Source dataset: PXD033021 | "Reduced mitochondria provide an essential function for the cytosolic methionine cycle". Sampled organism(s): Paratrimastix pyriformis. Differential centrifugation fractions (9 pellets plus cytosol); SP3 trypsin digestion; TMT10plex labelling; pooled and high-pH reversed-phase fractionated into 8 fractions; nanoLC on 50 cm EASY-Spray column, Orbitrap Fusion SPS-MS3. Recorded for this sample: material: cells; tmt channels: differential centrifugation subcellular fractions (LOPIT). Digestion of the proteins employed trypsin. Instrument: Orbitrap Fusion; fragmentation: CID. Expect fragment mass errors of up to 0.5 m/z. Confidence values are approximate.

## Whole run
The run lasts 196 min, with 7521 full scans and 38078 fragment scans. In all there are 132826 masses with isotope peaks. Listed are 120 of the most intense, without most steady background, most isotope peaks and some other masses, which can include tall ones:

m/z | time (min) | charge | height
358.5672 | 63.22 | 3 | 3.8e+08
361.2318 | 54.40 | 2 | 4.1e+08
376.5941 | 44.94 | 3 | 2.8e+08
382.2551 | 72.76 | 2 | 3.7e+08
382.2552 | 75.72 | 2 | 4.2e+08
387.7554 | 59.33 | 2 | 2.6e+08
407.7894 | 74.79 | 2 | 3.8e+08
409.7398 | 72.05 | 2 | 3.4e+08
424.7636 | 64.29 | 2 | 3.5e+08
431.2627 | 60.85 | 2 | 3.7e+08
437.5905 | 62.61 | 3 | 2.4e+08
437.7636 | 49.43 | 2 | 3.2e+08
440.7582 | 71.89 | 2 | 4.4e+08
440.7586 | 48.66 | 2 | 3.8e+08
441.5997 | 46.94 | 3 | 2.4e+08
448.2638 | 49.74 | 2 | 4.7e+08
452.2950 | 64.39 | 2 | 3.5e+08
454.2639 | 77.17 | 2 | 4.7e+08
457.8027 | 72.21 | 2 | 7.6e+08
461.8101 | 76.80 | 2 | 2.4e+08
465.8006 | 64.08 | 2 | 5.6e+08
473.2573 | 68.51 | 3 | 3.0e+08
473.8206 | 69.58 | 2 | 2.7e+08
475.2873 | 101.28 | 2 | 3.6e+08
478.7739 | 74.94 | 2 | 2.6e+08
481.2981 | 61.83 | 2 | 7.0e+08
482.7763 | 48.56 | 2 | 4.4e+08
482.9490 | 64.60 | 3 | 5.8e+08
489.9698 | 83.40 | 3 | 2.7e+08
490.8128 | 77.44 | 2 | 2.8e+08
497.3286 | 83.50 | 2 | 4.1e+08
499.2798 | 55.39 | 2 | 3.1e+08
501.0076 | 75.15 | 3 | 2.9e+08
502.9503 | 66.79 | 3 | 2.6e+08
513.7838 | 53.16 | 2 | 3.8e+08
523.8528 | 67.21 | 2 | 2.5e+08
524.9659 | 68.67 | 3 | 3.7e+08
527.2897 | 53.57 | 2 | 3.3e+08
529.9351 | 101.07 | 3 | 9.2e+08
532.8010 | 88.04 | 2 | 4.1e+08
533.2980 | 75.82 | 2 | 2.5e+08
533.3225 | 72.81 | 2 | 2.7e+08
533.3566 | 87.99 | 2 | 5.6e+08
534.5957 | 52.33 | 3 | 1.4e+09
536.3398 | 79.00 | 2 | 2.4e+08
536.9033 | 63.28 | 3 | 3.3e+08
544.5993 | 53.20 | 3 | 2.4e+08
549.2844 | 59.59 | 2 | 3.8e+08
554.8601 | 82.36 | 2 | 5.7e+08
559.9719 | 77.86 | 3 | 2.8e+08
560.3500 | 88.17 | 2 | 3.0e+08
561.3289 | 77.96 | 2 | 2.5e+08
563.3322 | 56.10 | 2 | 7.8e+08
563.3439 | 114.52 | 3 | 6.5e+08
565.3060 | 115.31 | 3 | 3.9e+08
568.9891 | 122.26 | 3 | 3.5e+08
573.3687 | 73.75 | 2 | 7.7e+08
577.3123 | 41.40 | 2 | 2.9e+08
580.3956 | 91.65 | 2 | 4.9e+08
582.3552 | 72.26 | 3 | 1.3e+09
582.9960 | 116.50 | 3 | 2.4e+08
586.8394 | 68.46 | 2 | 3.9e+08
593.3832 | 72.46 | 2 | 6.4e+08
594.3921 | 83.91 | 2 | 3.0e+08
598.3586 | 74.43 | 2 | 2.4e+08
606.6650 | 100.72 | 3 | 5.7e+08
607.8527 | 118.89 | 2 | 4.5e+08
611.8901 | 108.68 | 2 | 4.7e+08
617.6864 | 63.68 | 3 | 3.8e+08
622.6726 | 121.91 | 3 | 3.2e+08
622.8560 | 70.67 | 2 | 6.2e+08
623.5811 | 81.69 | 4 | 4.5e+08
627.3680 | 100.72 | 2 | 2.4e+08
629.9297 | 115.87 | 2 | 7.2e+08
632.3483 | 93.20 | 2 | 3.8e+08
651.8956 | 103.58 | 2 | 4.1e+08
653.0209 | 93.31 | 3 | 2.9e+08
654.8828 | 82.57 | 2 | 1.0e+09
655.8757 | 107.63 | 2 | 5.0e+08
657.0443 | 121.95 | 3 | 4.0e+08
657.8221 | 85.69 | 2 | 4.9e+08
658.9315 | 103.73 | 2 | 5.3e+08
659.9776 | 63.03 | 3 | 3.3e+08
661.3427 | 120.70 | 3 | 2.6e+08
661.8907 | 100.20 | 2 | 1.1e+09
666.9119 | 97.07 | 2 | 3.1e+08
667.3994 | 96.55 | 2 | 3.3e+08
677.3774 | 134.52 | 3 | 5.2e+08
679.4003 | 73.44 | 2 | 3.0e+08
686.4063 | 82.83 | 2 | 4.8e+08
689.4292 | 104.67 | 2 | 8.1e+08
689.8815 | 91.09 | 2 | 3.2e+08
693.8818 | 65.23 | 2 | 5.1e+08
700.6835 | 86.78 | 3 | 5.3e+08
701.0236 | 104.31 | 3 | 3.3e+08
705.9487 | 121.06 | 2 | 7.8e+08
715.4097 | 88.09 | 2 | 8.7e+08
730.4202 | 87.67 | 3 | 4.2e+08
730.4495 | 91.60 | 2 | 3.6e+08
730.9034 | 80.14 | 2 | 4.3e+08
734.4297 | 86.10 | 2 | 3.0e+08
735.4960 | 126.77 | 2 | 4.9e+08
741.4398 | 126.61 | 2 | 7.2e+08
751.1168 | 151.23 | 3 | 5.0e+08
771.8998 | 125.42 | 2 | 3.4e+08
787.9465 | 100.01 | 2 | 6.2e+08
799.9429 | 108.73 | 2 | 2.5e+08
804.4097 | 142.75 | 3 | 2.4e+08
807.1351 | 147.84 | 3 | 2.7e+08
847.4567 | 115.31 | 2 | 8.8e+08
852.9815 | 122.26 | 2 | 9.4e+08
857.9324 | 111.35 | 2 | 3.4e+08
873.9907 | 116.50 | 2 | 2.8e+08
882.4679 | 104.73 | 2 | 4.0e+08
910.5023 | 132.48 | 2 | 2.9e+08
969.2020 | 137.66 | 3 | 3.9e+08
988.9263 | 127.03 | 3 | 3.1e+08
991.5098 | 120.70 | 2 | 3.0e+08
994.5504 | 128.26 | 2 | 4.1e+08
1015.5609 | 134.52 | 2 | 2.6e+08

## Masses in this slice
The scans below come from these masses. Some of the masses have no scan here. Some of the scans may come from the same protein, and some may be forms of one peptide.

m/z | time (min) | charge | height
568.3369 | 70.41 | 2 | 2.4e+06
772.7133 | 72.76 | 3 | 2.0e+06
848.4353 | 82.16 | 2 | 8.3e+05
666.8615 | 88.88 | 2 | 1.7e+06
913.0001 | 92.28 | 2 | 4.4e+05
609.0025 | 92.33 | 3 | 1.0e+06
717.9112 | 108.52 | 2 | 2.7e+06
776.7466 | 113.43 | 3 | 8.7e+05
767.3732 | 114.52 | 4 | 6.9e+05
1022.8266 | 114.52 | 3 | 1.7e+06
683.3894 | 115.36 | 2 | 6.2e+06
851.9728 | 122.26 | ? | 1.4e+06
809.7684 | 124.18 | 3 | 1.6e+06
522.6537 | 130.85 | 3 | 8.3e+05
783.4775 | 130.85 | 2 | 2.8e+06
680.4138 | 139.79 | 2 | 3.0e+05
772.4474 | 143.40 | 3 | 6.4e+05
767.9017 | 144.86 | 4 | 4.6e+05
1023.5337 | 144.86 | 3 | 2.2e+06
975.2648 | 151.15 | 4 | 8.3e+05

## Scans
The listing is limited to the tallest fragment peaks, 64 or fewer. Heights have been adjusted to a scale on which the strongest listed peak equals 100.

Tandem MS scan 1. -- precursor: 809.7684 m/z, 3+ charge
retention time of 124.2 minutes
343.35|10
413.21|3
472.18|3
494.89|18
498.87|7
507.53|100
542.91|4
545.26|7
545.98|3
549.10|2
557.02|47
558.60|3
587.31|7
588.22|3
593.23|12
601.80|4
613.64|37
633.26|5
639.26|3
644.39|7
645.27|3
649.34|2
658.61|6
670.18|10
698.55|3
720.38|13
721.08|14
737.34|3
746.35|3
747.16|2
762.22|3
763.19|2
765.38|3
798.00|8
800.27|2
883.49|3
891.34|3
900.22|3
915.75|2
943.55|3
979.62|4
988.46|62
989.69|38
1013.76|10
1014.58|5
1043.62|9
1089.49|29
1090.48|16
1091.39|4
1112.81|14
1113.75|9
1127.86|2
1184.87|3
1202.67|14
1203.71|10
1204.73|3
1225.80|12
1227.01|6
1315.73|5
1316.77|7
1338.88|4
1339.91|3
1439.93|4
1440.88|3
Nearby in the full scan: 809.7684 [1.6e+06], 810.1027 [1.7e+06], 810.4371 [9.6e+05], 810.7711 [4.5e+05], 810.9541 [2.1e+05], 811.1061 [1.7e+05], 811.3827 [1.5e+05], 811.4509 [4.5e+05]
What each peak is:
- 413.21: y3
- 633.26: y5
- 891.34: y7
- 988.46: y8
- 494.89: y8^2
- 1089.49: y9
- 1202.67: y10
- 601.80: y10^2
- 1315.73: y11
- 658.61: y11^2
- 343.35: b1
- 587.31: b3
- 644.39: b4
- 1013.76: b8
- 507.53: b8^2
- 1112.81: b9
- 1225.80: b10
- 613.64: b10^2
- 1338.88: b11
- 670.18: b11^2
- 1439.93: b12
- 720.38: b12^2
- 593.23: y10-18^2 or y10-17^2
- 588.22: b3+i
- 645.27: b4+i
- 1014.58: b8+i
- 1090.48: y9+i
- 1113.75: b9+i
- 1203.71: y10+i
- 1339.91: b11+i
- 1440.88: b12+i
Putative peptide: [+229.1629]-LPFGPSNAVLLTPEEGYTHR (almost certain)

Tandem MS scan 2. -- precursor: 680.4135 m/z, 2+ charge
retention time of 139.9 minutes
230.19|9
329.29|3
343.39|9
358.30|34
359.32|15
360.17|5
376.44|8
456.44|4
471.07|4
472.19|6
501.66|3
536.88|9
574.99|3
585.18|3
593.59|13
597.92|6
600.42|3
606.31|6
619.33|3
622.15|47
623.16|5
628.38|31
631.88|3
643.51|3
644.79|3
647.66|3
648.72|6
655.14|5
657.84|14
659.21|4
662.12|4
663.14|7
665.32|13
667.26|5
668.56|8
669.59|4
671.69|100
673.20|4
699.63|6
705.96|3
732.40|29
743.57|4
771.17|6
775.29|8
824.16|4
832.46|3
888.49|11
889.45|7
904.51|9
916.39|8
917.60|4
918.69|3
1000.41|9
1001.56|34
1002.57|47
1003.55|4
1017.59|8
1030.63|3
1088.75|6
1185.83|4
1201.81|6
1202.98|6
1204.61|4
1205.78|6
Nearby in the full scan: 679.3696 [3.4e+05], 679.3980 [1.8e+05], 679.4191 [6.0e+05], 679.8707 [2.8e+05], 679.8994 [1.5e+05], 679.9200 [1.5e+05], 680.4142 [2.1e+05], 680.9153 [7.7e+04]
What each peak is:
- 472.19: y4
- 732.40: y6
- 904.51: y8
- 1017.59: y9
- 343.39: b1
- 456.44: b2
- 628.38: b4
- 888.49: b6
- 1001.56: b7
- 1088.75: b8
- 1185.83: b9
- 600.42: a4
- 671.69: parent-18^2
- 889.45: b6+i
Putative peptide: [+229.1629]-LLGDFILSPR (almost certain)

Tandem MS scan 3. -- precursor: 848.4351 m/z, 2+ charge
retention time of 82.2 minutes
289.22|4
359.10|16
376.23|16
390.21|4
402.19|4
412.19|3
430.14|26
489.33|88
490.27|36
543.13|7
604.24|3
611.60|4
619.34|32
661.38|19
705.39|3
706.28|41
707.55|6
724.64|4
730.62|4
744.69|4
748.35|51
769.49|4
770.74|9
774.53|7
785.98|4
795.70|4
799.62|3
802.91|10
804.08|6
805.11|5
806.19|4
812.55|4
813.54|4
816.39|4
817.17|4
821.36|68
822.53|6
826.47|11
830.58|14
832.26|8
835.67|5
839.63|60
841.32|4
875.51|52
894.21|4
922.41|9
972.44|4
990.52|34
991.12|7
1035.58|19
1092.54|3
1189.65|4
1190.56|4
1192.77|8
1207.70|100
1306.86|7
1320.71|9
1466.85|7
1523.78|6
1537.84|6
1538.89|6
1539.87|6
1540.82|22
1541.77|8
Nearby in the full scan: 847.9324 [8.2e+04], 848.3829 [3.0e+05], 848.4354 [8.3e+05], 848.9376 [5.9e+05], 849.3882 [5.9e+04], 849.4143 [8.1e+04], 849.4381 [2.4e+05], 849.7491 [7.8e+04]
What each peak is:
- 376.23: y1
- 489.33: y2
- 661.38: y4
- 774.53: y5
- 875.51: y6
- 990.52: y7
- 1192.77: y9
- 390.21: b1
- 706.28: b4
- 821.36: b5
- 922.41: b6
- 1035.58: b7
- 1092.54: b8
- 1207.70: b9
- 1320.71: b10
- 1190.56: b9-17
- 839.63: parent-18^2
- 490.27: y2+i
- 822.53: b5+i
Putative peptide: [+229.1629]-C[+57.0215]NSDDTIGDLK[+229.1629] (almost certain)

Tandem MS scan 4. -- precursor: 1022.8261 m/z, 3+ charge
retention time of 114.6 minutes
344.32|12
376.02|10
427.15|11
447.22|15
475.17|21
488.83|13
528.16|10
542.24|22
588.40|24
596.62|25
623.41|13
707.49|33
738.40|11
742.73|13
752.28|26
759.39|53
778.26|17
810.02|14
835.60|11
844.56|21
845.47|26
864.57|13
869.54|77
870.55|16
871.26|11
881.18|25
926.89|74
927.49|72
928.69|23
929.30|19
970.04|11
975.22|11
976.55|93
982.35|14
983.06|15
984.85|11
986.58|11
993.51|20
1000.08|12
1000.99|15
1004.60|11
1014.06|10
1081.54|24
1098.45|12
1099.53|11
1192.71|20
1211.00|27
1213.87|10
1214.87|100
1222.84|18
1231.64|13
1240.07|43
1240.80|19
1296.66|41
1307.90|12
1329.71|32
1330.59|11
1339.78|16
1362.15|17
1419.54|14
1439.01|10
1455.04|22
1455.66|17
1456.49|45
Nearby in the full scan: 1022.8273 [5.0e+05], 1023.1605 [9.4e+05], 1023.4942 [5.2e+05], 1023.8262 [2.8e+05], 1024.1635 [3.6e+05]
What each peak is:
- 623.41: y3
- 752.28: y4
- 1081.54: y7
- 1339.78: y9
- 869.54: y12^2
- 926.89: y13^2
- 1098.45: y16^2
- 1240.07: y19^2
- 1296.66: y20^2
- 1362.15: y21^2
- 344.32: b1
- 475.17: b2
- 588.40: b3
- 1214.87: b9
- 1329.71: b10
- 864.57: b13^2
- 929.30: b14^2
- 993.51: b15^2
- 1222.84: b19^2
- 447.22: a2
- 1330.59: b10+i
Putative peptide: [+229.1629]-NMIGPEEVDDRLEEEVTEEC[+57.0215]SK[+229.1629] (almost certain)

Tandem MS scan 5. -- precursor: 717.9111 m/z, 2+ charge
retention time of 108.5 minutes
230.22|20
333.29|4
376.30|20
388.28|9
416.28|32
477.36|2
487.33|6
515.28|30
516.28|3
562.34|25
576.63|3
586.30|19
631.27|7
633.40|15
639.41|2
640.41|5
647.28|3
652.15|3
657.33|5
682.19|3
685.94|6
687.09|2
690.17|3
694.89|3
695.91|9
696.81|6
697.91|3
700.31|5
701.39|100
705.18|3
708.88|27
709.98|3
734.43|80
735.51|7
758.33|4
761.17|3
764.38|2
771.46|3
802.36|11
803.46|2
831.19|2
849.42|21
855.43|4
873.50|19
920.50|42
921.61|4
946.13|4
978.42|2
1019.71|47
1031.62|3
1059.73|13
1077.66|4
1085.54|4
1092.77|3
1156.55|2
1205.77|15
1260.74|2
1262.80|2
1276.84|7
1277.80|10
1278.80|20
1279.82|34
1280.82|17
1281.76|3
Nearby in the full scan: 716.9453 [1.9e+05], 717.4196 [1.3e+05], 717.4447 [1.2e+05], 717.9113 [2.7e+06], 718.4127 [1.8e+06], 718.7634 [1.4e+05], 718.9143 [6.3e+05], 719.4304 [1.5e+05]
What each peak is:
- 376.30: y1
- 562.34: y2
- 633.40: y3
- 734.43: y4
- 849.42: y5
- 920.50: y6
- 1019.71: y7
- 416.28: b1
- 515.28: b2
- 586.30: b3
- 701.39: b4
- 802.36: b5
- 873.50: b6
- 1059.73: b7
- 855.43: b6-18
- 388.28: a1
- 487.33: a2
- 1031.62: a7
- 708.88: parent-18^2
- 516.28: b2+i
- 735.51: y4+i
- 803.46: b5+i
- 921.61: y6+i
Putative peptide: [+229.1629]-WVADTAWK[+229.1629] (almost certain)

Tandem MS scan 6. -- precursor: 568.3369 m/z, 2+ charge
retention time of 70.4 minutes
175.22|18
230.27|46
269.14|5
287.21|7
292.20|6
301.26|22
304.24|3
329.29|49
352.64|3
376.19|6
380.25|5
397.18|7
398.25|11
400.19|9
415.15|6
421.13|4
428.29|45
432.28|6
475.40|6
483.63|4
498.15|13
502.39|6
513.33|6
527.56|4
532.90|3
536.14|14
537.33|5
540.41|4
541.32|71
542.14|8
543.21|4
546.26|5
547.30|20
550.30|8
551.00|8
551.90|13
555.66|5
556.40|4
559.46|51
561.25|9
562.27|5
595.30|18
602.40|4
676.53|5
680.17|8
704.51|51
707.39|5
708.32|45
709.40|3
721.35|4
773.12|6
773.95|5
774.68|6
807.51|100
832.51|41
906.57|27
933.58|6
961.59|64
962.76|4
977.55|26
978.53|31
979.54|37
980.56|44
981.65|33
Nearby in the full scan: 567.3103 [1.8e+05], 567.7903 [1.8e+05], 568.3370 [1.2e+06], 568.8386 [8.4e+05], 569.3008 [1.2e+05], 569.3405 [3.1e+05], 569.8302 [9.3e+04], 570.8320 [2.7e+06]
What each peak is:
- 175.22: y1
- 304.24: y2
- 432.28: y3
- 595.30: y4
- 708.32: y5
- 807.51: y6
- 329.29: b1
- 428.29: b2
- 541.32: b3
- 704.51: b4
- 832.51: b5
- 961.59: b6
- 287.21: y2-17
- 415.15: y3-17
- 301.26: a1
- 400.19: a2
- 513.33: a3
- 676.53: a4
- 933.58: a6
- 559.46: parent-18^2
- 542.14: b3+i
- 709.40: y5+i
- 962.76: b6+i
Putative peptide: [+229.1629]-VVIYQER (almost certain)

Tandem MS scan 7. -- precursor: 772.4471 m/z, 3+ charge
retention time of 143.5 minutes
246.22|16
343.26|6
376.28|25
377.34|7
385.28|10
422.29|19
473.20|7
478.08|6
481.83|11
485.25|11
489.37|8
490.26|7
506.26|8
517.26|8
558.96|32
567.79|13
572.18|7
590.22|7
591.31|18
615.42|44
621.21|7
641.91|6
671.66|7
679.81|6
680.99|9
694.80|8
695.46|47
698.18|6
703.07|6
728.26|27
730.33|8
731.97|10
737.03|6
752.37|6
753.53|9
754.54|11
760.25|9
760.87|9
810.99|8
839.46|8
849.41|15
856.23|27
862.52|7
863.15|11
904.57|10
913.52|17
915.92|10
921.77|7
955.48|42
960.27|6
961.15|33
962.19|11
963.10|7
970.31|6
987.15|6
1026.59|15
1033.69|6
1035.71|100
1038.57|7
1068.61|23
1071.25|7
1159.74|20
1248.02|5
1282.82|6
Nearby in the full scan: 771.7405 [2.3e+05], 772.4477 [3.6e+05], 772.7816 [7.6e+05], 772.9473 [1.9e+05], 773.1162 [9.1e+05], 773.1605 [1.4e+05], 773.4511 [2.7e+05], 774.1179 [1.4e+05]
What each peak is:
- 246.22: y2
- 728.26: y6
- 856.23: y7
- 955.48: y8
- 1068.61: y9
- 1282.82: y11
- 641.91: y11^2
- 810.99: y15^2
- 915.92: y17^2
- 987.15: y19^2
- 343.26: b1
- 485.25: b3
- 695.46: b5
- 849.41: b7
- 481.83: b8^2
- 1033.69: b9
- 517.26: b9^2
- 567.79: b10^2
- 680.99: b12^2
- 863.15: b15^2
- 913.52: b16^2
- 1035.71: b18^2
- 1071.25: b19^2
- 473.20: y4-17
- 753.53: y14-18^2
- 558.96: b10-18^2
- 615.42: b11-18^2
- 904.57: b16-18^2
- 1026.59: b18-18^2
- 591.31: y5 or y10^2
Putative peptide: [+229.1629]-LAAPLPGLATLLVQHTEDAR (almost certain)

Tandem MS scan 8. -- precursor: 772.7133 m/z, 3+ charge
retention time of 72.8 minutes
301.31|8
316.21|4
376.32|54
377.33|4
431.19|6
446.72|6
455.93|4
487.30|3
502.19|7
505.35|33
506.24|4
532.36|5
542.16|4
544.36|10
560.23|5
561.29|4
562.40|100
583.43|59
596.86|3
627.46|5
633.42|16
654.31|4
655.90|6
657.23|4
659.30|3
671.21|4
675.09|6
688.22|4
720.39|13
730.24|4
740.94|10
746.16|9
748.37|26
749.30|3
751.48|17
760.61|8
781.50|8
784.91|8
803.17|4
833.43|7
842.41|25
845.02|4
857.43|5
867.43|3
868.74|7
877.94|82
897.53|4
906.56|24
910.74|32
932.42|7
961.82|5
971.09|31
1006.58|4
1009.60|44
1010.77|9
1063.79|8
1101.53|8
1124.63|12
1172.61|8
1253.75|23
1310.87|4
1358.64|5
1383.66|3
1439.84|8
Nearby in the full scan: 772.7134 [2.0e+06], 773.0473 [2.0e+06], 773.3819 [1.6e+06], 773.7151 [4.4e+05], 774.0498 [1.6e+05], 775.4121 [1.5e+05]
What each peak is:
- 376.32: y1
- 505.35: y2
- 562.40: y3
- 633.42: y4
- 748.37: y5
- 1006.58: y7
- 532.36: y8^2
- 596.86: y9^2
- 654.31: y10^2
- 867.43: y14^2
- 301.31: b1
- 583.43: b4
- 781.50: b6
- 910.74: b7
- 1009.60: b8
- 1124.63: b9
- 1253.75: b10
- 627.46: b10^2
- 655.90: b11^2
- 1439.84: b12
- 720.39: b12^2
- 784.91: b13^2
- 842.41: b14^2
- 877.94: b15^2
- 906.56: b16^2
- 971.09: b17^2
- 487.30: y2-18
- 544.36: y3-18
- 833.43: b14-18^2
- 897.53: b16-18^2
- 377.33: y1+i
- 506.24: y2+i
- 749.30: y5+i
- 1010.77: b8+i
Putative peptide: [+229.1629]-AGPQPTEVDEGEEDAGEK[+229.1629] (almost certain)

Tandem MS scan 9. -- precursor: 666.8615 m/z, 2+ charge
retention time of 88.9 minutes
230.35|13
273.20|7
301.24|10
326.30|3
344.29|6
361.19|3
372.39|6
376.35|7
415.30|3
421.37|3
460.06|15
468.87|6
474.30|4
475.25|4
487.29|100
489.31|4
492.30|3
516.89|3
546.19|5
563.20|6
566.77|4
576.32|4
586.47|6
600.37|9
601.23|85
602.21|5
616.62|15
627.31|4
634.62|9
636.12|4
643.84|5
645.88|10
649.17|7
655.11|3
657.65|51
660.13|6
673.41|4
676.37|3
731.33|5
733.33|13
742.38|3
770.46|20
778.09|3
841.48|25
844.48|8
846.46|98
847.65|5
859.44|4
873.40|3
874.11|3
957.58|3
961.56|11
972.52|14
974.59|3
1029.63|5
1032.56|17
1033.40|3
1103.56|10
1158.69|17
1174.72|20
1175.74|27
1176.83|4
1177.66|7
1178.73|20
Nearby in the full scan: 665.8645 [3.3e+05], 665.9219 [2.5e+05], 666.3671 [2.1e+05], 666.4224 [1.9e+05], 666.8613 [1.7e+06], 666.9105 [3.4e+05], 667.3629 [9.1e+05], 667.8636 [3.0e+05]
What each peak is:
- 361.19: y3
- 492.30: y4
- 563.20: y5
- 676.37: y6
- 733.33: y7
- 846.46: y8
- 961.56: y9
- 1032.56: y10
- 516.89: y10^2
- 301.24: b1
- 372.39: b2
- 487.29: b3
- 600.37: b4
- 770.46: b6
- 841.48: b7
- 972.52: b8
- 1029.63: b9
- 1158.69: b10
- 474.30: y4-18
- 475.25: y4-17
- 546.19: y5-17
- 273.20: a1
- 344.29: a2
- 657.65: parent-18^2
- 847.65: y8+i
- 1033.40: y10+i
Putative peptide: [+229.1629]-AADIGIAMGER (almost certain)

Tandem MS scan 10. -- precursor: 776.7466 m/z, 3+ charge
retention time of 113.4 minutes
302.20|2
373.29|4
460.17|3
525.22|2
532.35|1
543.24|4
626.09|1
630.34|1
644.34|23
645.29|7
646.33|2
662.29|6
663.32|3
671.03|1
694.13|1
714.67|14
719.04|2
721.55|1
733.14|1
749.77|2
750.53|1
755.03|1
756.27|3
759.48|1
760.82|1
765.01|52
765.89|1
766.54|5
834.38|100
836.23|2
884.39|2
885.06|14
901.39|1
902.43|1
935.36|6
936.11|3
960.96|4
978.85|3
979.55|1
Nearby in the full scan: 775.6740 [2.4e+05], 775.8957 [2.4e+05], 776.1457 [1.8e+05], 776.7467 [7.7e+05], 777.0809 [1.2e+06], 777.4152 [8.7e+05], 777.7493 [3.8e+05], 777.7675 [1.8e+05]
What each peak is:
- 714.67: y11^2
- 834.38: y14^2
- 935.36: y16^2
- 978.85: y17^2
- 302.20: b2
- 373.29: b3
- 460.17: b4
- 662.29: b6
- 543.24: b5-18
- 644.34: b6-18
- 663.32: b6+i
Putative peptide: [+42.0106]-MQASTTPAAPAPSALPFDK[+229.1629]R (almost certain)

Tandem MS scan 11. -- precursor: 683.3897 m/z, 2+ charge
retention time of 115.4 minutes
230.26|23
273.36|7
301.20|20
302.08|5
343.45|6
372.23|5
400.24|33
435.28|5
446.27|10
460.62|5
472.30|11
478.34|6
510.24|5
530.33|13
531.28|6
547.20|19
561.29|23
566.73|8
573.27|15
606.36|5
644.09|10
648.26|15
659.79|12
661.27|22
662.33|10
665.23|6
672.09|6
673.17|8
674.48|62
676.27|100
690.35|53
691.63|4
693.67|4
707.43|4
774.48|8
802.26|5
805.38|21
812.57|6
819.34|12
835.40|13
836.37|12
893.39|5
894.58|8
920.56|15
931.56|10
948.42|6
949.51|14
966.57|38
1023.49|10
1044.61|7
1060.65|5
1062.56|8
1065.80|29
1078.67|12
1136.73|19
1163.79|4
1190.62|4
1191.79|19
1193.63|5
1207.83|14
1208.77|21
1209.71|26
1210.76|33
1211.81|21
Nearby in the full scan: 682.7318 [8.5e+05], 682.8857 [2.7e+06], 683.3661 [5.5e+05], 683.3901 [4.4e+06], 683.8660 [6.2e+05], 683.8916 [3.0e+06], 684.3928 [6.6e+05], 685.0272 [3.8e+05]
What each peak is:
- 446.27: y4
- 690.35: y6
- 819.34: y7
- 966.57: y8
- 1065.80: y9
- 301.20: b1
- 400.24: b2
- 547.20: b3
- 676.27: b4
- 920.56: b6
- 1078.67: b8
- 1191.79: b9
- 802.26: y7-17
- 948.42: y8-18
- 1060.65: b8-18
- 273.36: a1
- 648.26: a4
- 949.51: y8-17 or a7
- 674.48: parent-18^2
Putative peptide: [+229.1629]-AVFEPFGTIR (almost certain)

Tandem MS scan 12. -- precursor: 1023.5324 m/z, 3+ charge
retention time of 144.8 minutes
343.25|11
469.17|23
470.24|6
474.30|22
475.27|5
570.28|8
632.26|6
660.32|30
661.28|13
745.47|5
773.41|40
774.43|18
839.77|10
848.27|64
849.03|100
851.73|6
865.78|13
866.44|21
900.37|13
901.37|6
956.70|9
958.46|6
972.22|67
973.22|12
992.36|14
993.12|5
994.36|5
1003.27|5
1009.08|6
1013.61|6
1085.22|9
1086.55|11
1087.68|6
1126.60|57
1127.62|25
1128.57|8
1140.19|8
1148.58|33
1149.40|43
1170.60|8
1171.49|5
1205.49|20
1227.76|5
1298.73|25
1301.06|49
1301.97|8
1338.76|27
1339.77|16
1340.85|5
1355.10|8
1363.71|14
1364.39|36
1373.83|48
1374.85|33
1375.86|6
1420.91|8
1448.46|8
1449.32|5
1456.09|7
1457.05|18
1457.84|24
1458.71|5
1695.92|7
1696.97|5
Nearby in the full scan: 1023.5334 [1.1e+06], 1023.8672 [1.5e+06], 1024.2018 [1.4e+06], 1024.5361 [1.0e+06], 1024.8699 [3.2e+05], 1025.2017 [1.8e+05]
What each peak is:
- 469.17: y3
- 900.37: y8
- 1013.61: y9
- 1126.60: y10
- 1338.76: y12
- 1695.92: y13
- 848.27: y13^2
- 956.70: y15^2
- 992.36: y16^2
- 1148.58: y19^2
- 1363.71: y22^2
- 343.25: b1
- 474.30: b2
- 660.32: b3
- 773.41: b4
- 1086.55: b7
- 1373.83: b10
- 866.44: b11^2
- 972.22: b13^2
- 1085.22: b15^2
- 1301.06: b20^2
- 745.47: a4
- 839.77: y13-18^2 or y13-17^2
- 1205.49: y20^2 or b18-18^2
- 470.24: y3+i
- 475.27: b2+i
- 661.28: b3+i
- 774.43: b4+i
- 901.37: y8+i
- 1087.68: b7+i
- 1127.62: y10+i
- 1339.77: y12+i
- 1374.85: b10+i
- 1696.97: y13+i
Putative peptide: [+229.1629]-IMWLPSEATDK[+229.1629]PDLLGTTGDYMR (almost certain)

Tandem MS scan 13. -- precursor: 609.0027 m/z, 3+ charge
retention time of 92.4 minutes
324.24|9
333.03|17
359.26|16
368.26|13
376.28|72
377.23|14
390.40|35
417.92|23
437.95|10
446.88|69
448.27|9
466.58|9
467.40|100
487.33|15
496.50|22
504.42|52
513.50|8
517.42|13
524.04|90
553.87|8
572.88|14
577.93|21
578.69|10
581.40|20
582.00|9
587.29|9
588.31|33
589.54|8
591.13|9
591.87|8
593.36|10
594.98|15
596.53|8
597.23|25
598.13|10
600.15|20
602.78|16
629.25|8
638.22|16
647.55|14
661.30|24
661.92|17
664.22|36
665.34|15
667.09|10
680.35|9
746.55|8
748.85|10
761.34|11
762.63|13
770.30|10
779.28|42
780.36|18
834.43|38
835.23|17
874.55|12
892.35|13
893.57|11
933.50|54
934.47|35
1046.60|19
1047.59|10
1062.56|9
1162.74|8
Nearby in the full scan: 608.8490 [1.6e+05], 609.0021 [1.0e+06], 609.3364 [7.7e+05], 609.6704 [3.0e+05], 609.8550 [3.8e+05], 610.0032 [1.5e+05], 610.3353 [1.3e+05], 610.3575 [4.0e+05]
What each peak is:
- 376.28: y1
- 504.42: y2
- 664.22: y3
- 779.28: y4
- 390.40: y4^2
- 892.35: y5
- 446.88: y5^2
- 496.50: y6^2
- 834.43: b6
- 417.92: b6^2
- 933.50: b7
- 467.40: b7^2
- 1046.60: b8
- 524.04: b8^2
- 581.40: b9^2
- 661.30: b10^2
- 359.26: y1-17
- 761.34: y4-18
- 487.33: y2-17 or y6-18^2
- 638.22: b4 or y9^2
- 377.23: y1+i
- 665.34: y3+i
- 780.36: y4+i
- 934.47: b7+i
- 1047.59: b8+i
Putative peptide: [+229.1629]-AYSSPVVLDC[+57.0215]QK[+229.1629] (almost certain)

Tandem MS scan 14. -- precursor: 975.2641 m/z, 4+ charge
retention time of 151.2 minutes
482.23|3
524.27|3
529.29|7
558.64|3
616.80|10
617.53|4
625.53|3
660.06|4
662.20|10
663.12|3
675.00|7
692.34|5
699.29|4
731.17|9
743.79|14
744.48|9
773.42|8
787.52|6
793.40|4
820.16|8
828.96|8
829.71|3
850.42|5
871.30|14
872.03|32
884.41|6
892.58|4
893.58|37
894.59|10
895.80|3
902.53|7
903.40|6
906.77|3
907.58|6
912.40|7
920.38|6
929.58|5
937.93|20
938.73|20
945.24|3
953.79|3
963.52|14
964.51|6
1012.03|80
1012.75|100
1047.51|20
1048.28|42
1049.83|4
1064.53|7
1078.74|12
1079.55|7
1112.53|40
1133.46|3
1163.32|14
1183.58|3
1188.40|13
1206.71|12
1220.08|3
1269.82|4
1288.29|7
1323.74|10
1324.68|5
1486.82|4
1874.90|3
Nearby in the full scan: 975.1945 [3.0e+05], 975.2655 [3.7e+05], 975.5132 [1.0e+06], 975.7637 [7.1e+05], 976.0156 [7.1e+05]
What each peak is:
- 625.53: y5
- 731.17: y13^2
- 1012.03: y19^2
- 1047.51: y20^2
- 1112.53: y21^2
- 529.29: b3
- 692.34: b4
- 793.40: b5
- 850.42: b6
- 1064.53: b8
- 1323.74: b10
- 1486.82: b11
- 743.79: b11^2
- 1874.90: b15
- 1078.74: b18^2
- 1183.58: b20^2
- 963.52: b7 or y18^2
- 1324.68: b10+i
Putative peptide: [+229.1629]-EGIYTGITC[+57.0215]VYSTEAPLAPLAPLSPEQLAAIHER picked at isotope +1 (more likely than not); or [+229.1629]-EGIYTGITC[+57.0215]VYSTEAPLAPLAPLSPEQ[+0.9840]LAAIHER (less likely)

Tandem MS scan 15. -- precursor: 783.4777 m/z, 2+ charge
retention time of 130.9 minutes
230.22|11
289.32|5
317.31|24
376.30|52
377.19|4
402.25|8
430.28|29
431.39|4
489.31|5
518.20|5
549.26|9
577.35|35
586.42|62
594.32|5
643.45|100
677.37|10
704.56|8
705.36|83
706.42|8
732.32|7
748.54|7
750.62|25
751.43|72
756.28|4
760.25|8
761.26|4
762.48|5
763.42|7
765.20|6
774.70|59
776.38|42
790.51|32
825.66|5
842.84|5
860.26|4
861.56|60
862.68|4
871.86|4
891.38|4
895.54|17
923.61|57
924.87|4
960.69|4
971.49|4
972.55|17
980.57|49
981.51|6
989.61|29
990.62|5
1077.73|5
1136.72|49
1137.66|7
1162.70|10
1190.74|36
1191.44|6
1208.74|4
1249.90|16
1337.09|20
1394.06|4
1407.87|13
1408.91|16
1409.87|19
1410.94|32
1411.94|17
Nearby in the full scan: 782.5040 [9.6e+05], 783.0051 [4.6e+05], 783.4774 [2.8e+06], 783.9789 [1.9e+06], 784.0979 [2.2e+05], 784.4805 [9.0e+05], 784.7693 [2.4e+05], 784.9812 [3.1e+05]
What each peak is:
- 376.30: y1
- 489.31: y2
- 586.42: y3
- 643.45: y4
- 790.51: y5
- 861.56: y6
- 989.61: y7
- 1136.72: y8
- 1249.90: y9
- 317.31: b1
- 430.28: b2
- 577.35: b3
- 705.36: b4
- 776.38: b5
- 923.61: b6
- 980.57: b7
- 1077.73: b8
- 1190.74: b9
- 972.55: y7-17
- 289.32: a1
- 402.25: a2
- 549.26: a3
- 677.37: a4
- 748.54: a5
- 895.54: a6
- 1162.70: a9
- 774.70: parent-18^2
- 377.19: y1+i
- 706.42: b4+i
- 862.68: y6+i
- 981.51: b7+i
- 990.62: y7+i
- 1137.66: y8+i
Putative peptide: [+229.1629]-SIFQAFGPIK[+229.1629] (almost certain)

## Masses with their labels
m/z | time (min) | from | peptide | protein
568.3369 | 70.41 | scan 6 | [+229.1629]-VVIYQER | Poly-U-binding factor 60kDa (A0ABQ8UUH5)
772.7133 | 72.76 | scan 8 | [+229.1629]-AGPQPTEVDEGEEDAGEK[+229.1629] | tRNA threonylcarbamoyladenosine dehydratase 2 (A0ABQ8UP67)
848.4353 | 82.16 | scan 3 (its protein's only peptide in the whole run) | [+229.1629]-C[+57.0215]NSDDTIGDLK[+229.1629] | Ubiquitin family protein (A0ABQ8UL45) (rests on one peptide)
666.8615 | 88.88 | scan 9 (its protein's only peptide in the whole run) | [+229.1629]-AADIGIAMGER | Ion-transporting P-type ATPase (A0ABQ8UD79) (rests on one peptide)
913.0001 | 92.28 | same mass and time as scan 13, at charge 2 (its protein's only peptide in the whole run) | [+229.1629]-AYSSPVVLDC[+57.0215]QK[+229.1629] | Right handed beta helix domain-containing protein (A0ABQ8UN16) (rests on one peptide)
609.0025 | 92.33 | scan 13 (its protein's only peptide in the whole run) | [+229.1629]-AYSSPVVLDC[+57.0215]QK[+229.1629] | Right handed beta helix domain-containing protein (A0ABQ8UN16) (rests on one peptide)
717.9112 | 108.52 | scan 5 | [+229.1629]-WVADTAWK[+229.1629] | tRNA threonylcarbamoyladenosine dehydratase 2 (A0ABQ8UP67)
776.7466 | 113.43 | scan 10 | [+42.0106]-MQASTTPAAPAPSALPFDK[+229.1629]R | tRNA threonylcarbamoyladenosine dehydratase 2 (A0ABQ8UP67)
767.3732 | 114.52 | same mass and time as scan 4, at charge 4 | [+229.1629]-NMIGPEEVDDRLEEEVTEEC[+57.0215]SK[+229.1629] | Poly-U-binding factor 60kDa (A0ABQ8UUH5)
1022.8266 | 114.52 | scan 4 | [+229.1629]-NMIGPEEVDDRLEEEVTEEC[+57.0215]SK[+229.1629] | Poly-U-binding factor 60kDa (A0ABQ8UUH5)
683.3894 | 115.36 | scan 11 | [+229.1629]-AVFEPFGTIR | Poly-U-binding factor 60kDa (A0ABQ8UUH5)
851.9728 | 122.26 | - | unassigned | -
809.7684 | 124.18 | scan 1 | [+229.1629]-LPFGPSNAVLLTPEEGYTHR | tRNA threonylcarbamoyladenosine dehydratase 2 (A0ABQ8UP67)
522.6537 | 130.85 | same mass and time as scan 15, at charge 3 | [+229.1629]-SIFQAFGPIK[+229.1629] | Poly-U-binding factor 60kDa (A0ABQ8UUH5)
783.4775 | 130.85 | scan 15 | [+229.1629]-SIFQAFGPIK[+229.1629] | Poly-U-binding factor 60kDa (A0ABQ8UUH5)
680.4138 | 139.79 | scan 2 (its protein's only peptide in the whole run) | [+229.1629]-LLGDFILSPR | Uncharacterized protein (A0ABQ8UCS4) (rests on one peptide)
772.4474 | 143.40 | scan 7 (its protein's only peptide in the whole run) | [+229.1629]-LAAPLPGLATLLVQHTEDAR | Macro domain-containing protein (A0ABQ8UU59) (rests on one peptide)
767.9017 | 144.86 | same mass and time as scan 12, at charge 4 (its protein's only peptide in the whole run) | [+229.1629]-IMWLPSEATDK[+229.1629]PDLLGTTGDYMR | WD40 repeat protein (A0ABQ8UIX0) (rests on one peptide)
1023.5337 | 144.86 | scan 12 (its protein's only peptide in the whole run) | [+229.1629]-IMWLPSEATDK[+229.1629]PDLLGTTGDYMR | WD40 repeat protein (A0ABQ8UIX0) (rests on one peptide)
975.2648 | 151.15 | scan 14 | [+229.1629]-EGIYTGITC[+57.0215]VYSTEAPLAPLAPLSPEQLAAIHER picked at isotope +1 (uncertain) | tRNA threonylcarbamoyladenosine dehydratase 2 (A0ABQ8UP67)

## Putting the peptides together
- Scans 1, 5, 8, 10 and 14: 5 peptides of tRNA threonylcarbamoyladenosine dehydratase 2 (PAPYR_2834, A0ABQ8UP67). These scans cover residues 1-20, 189-222, 231-248, 389-396 and 443-462 of its 550 residues.
- Scans 4, 6, 11 and 15: 4 peptides of Poly-U-binding factor 60kDa (PAPYR_2449, A0ABQ8UUH5). These scans cover residues 88-97, 207-216, 472-493 and 500-506 of its 559 residues.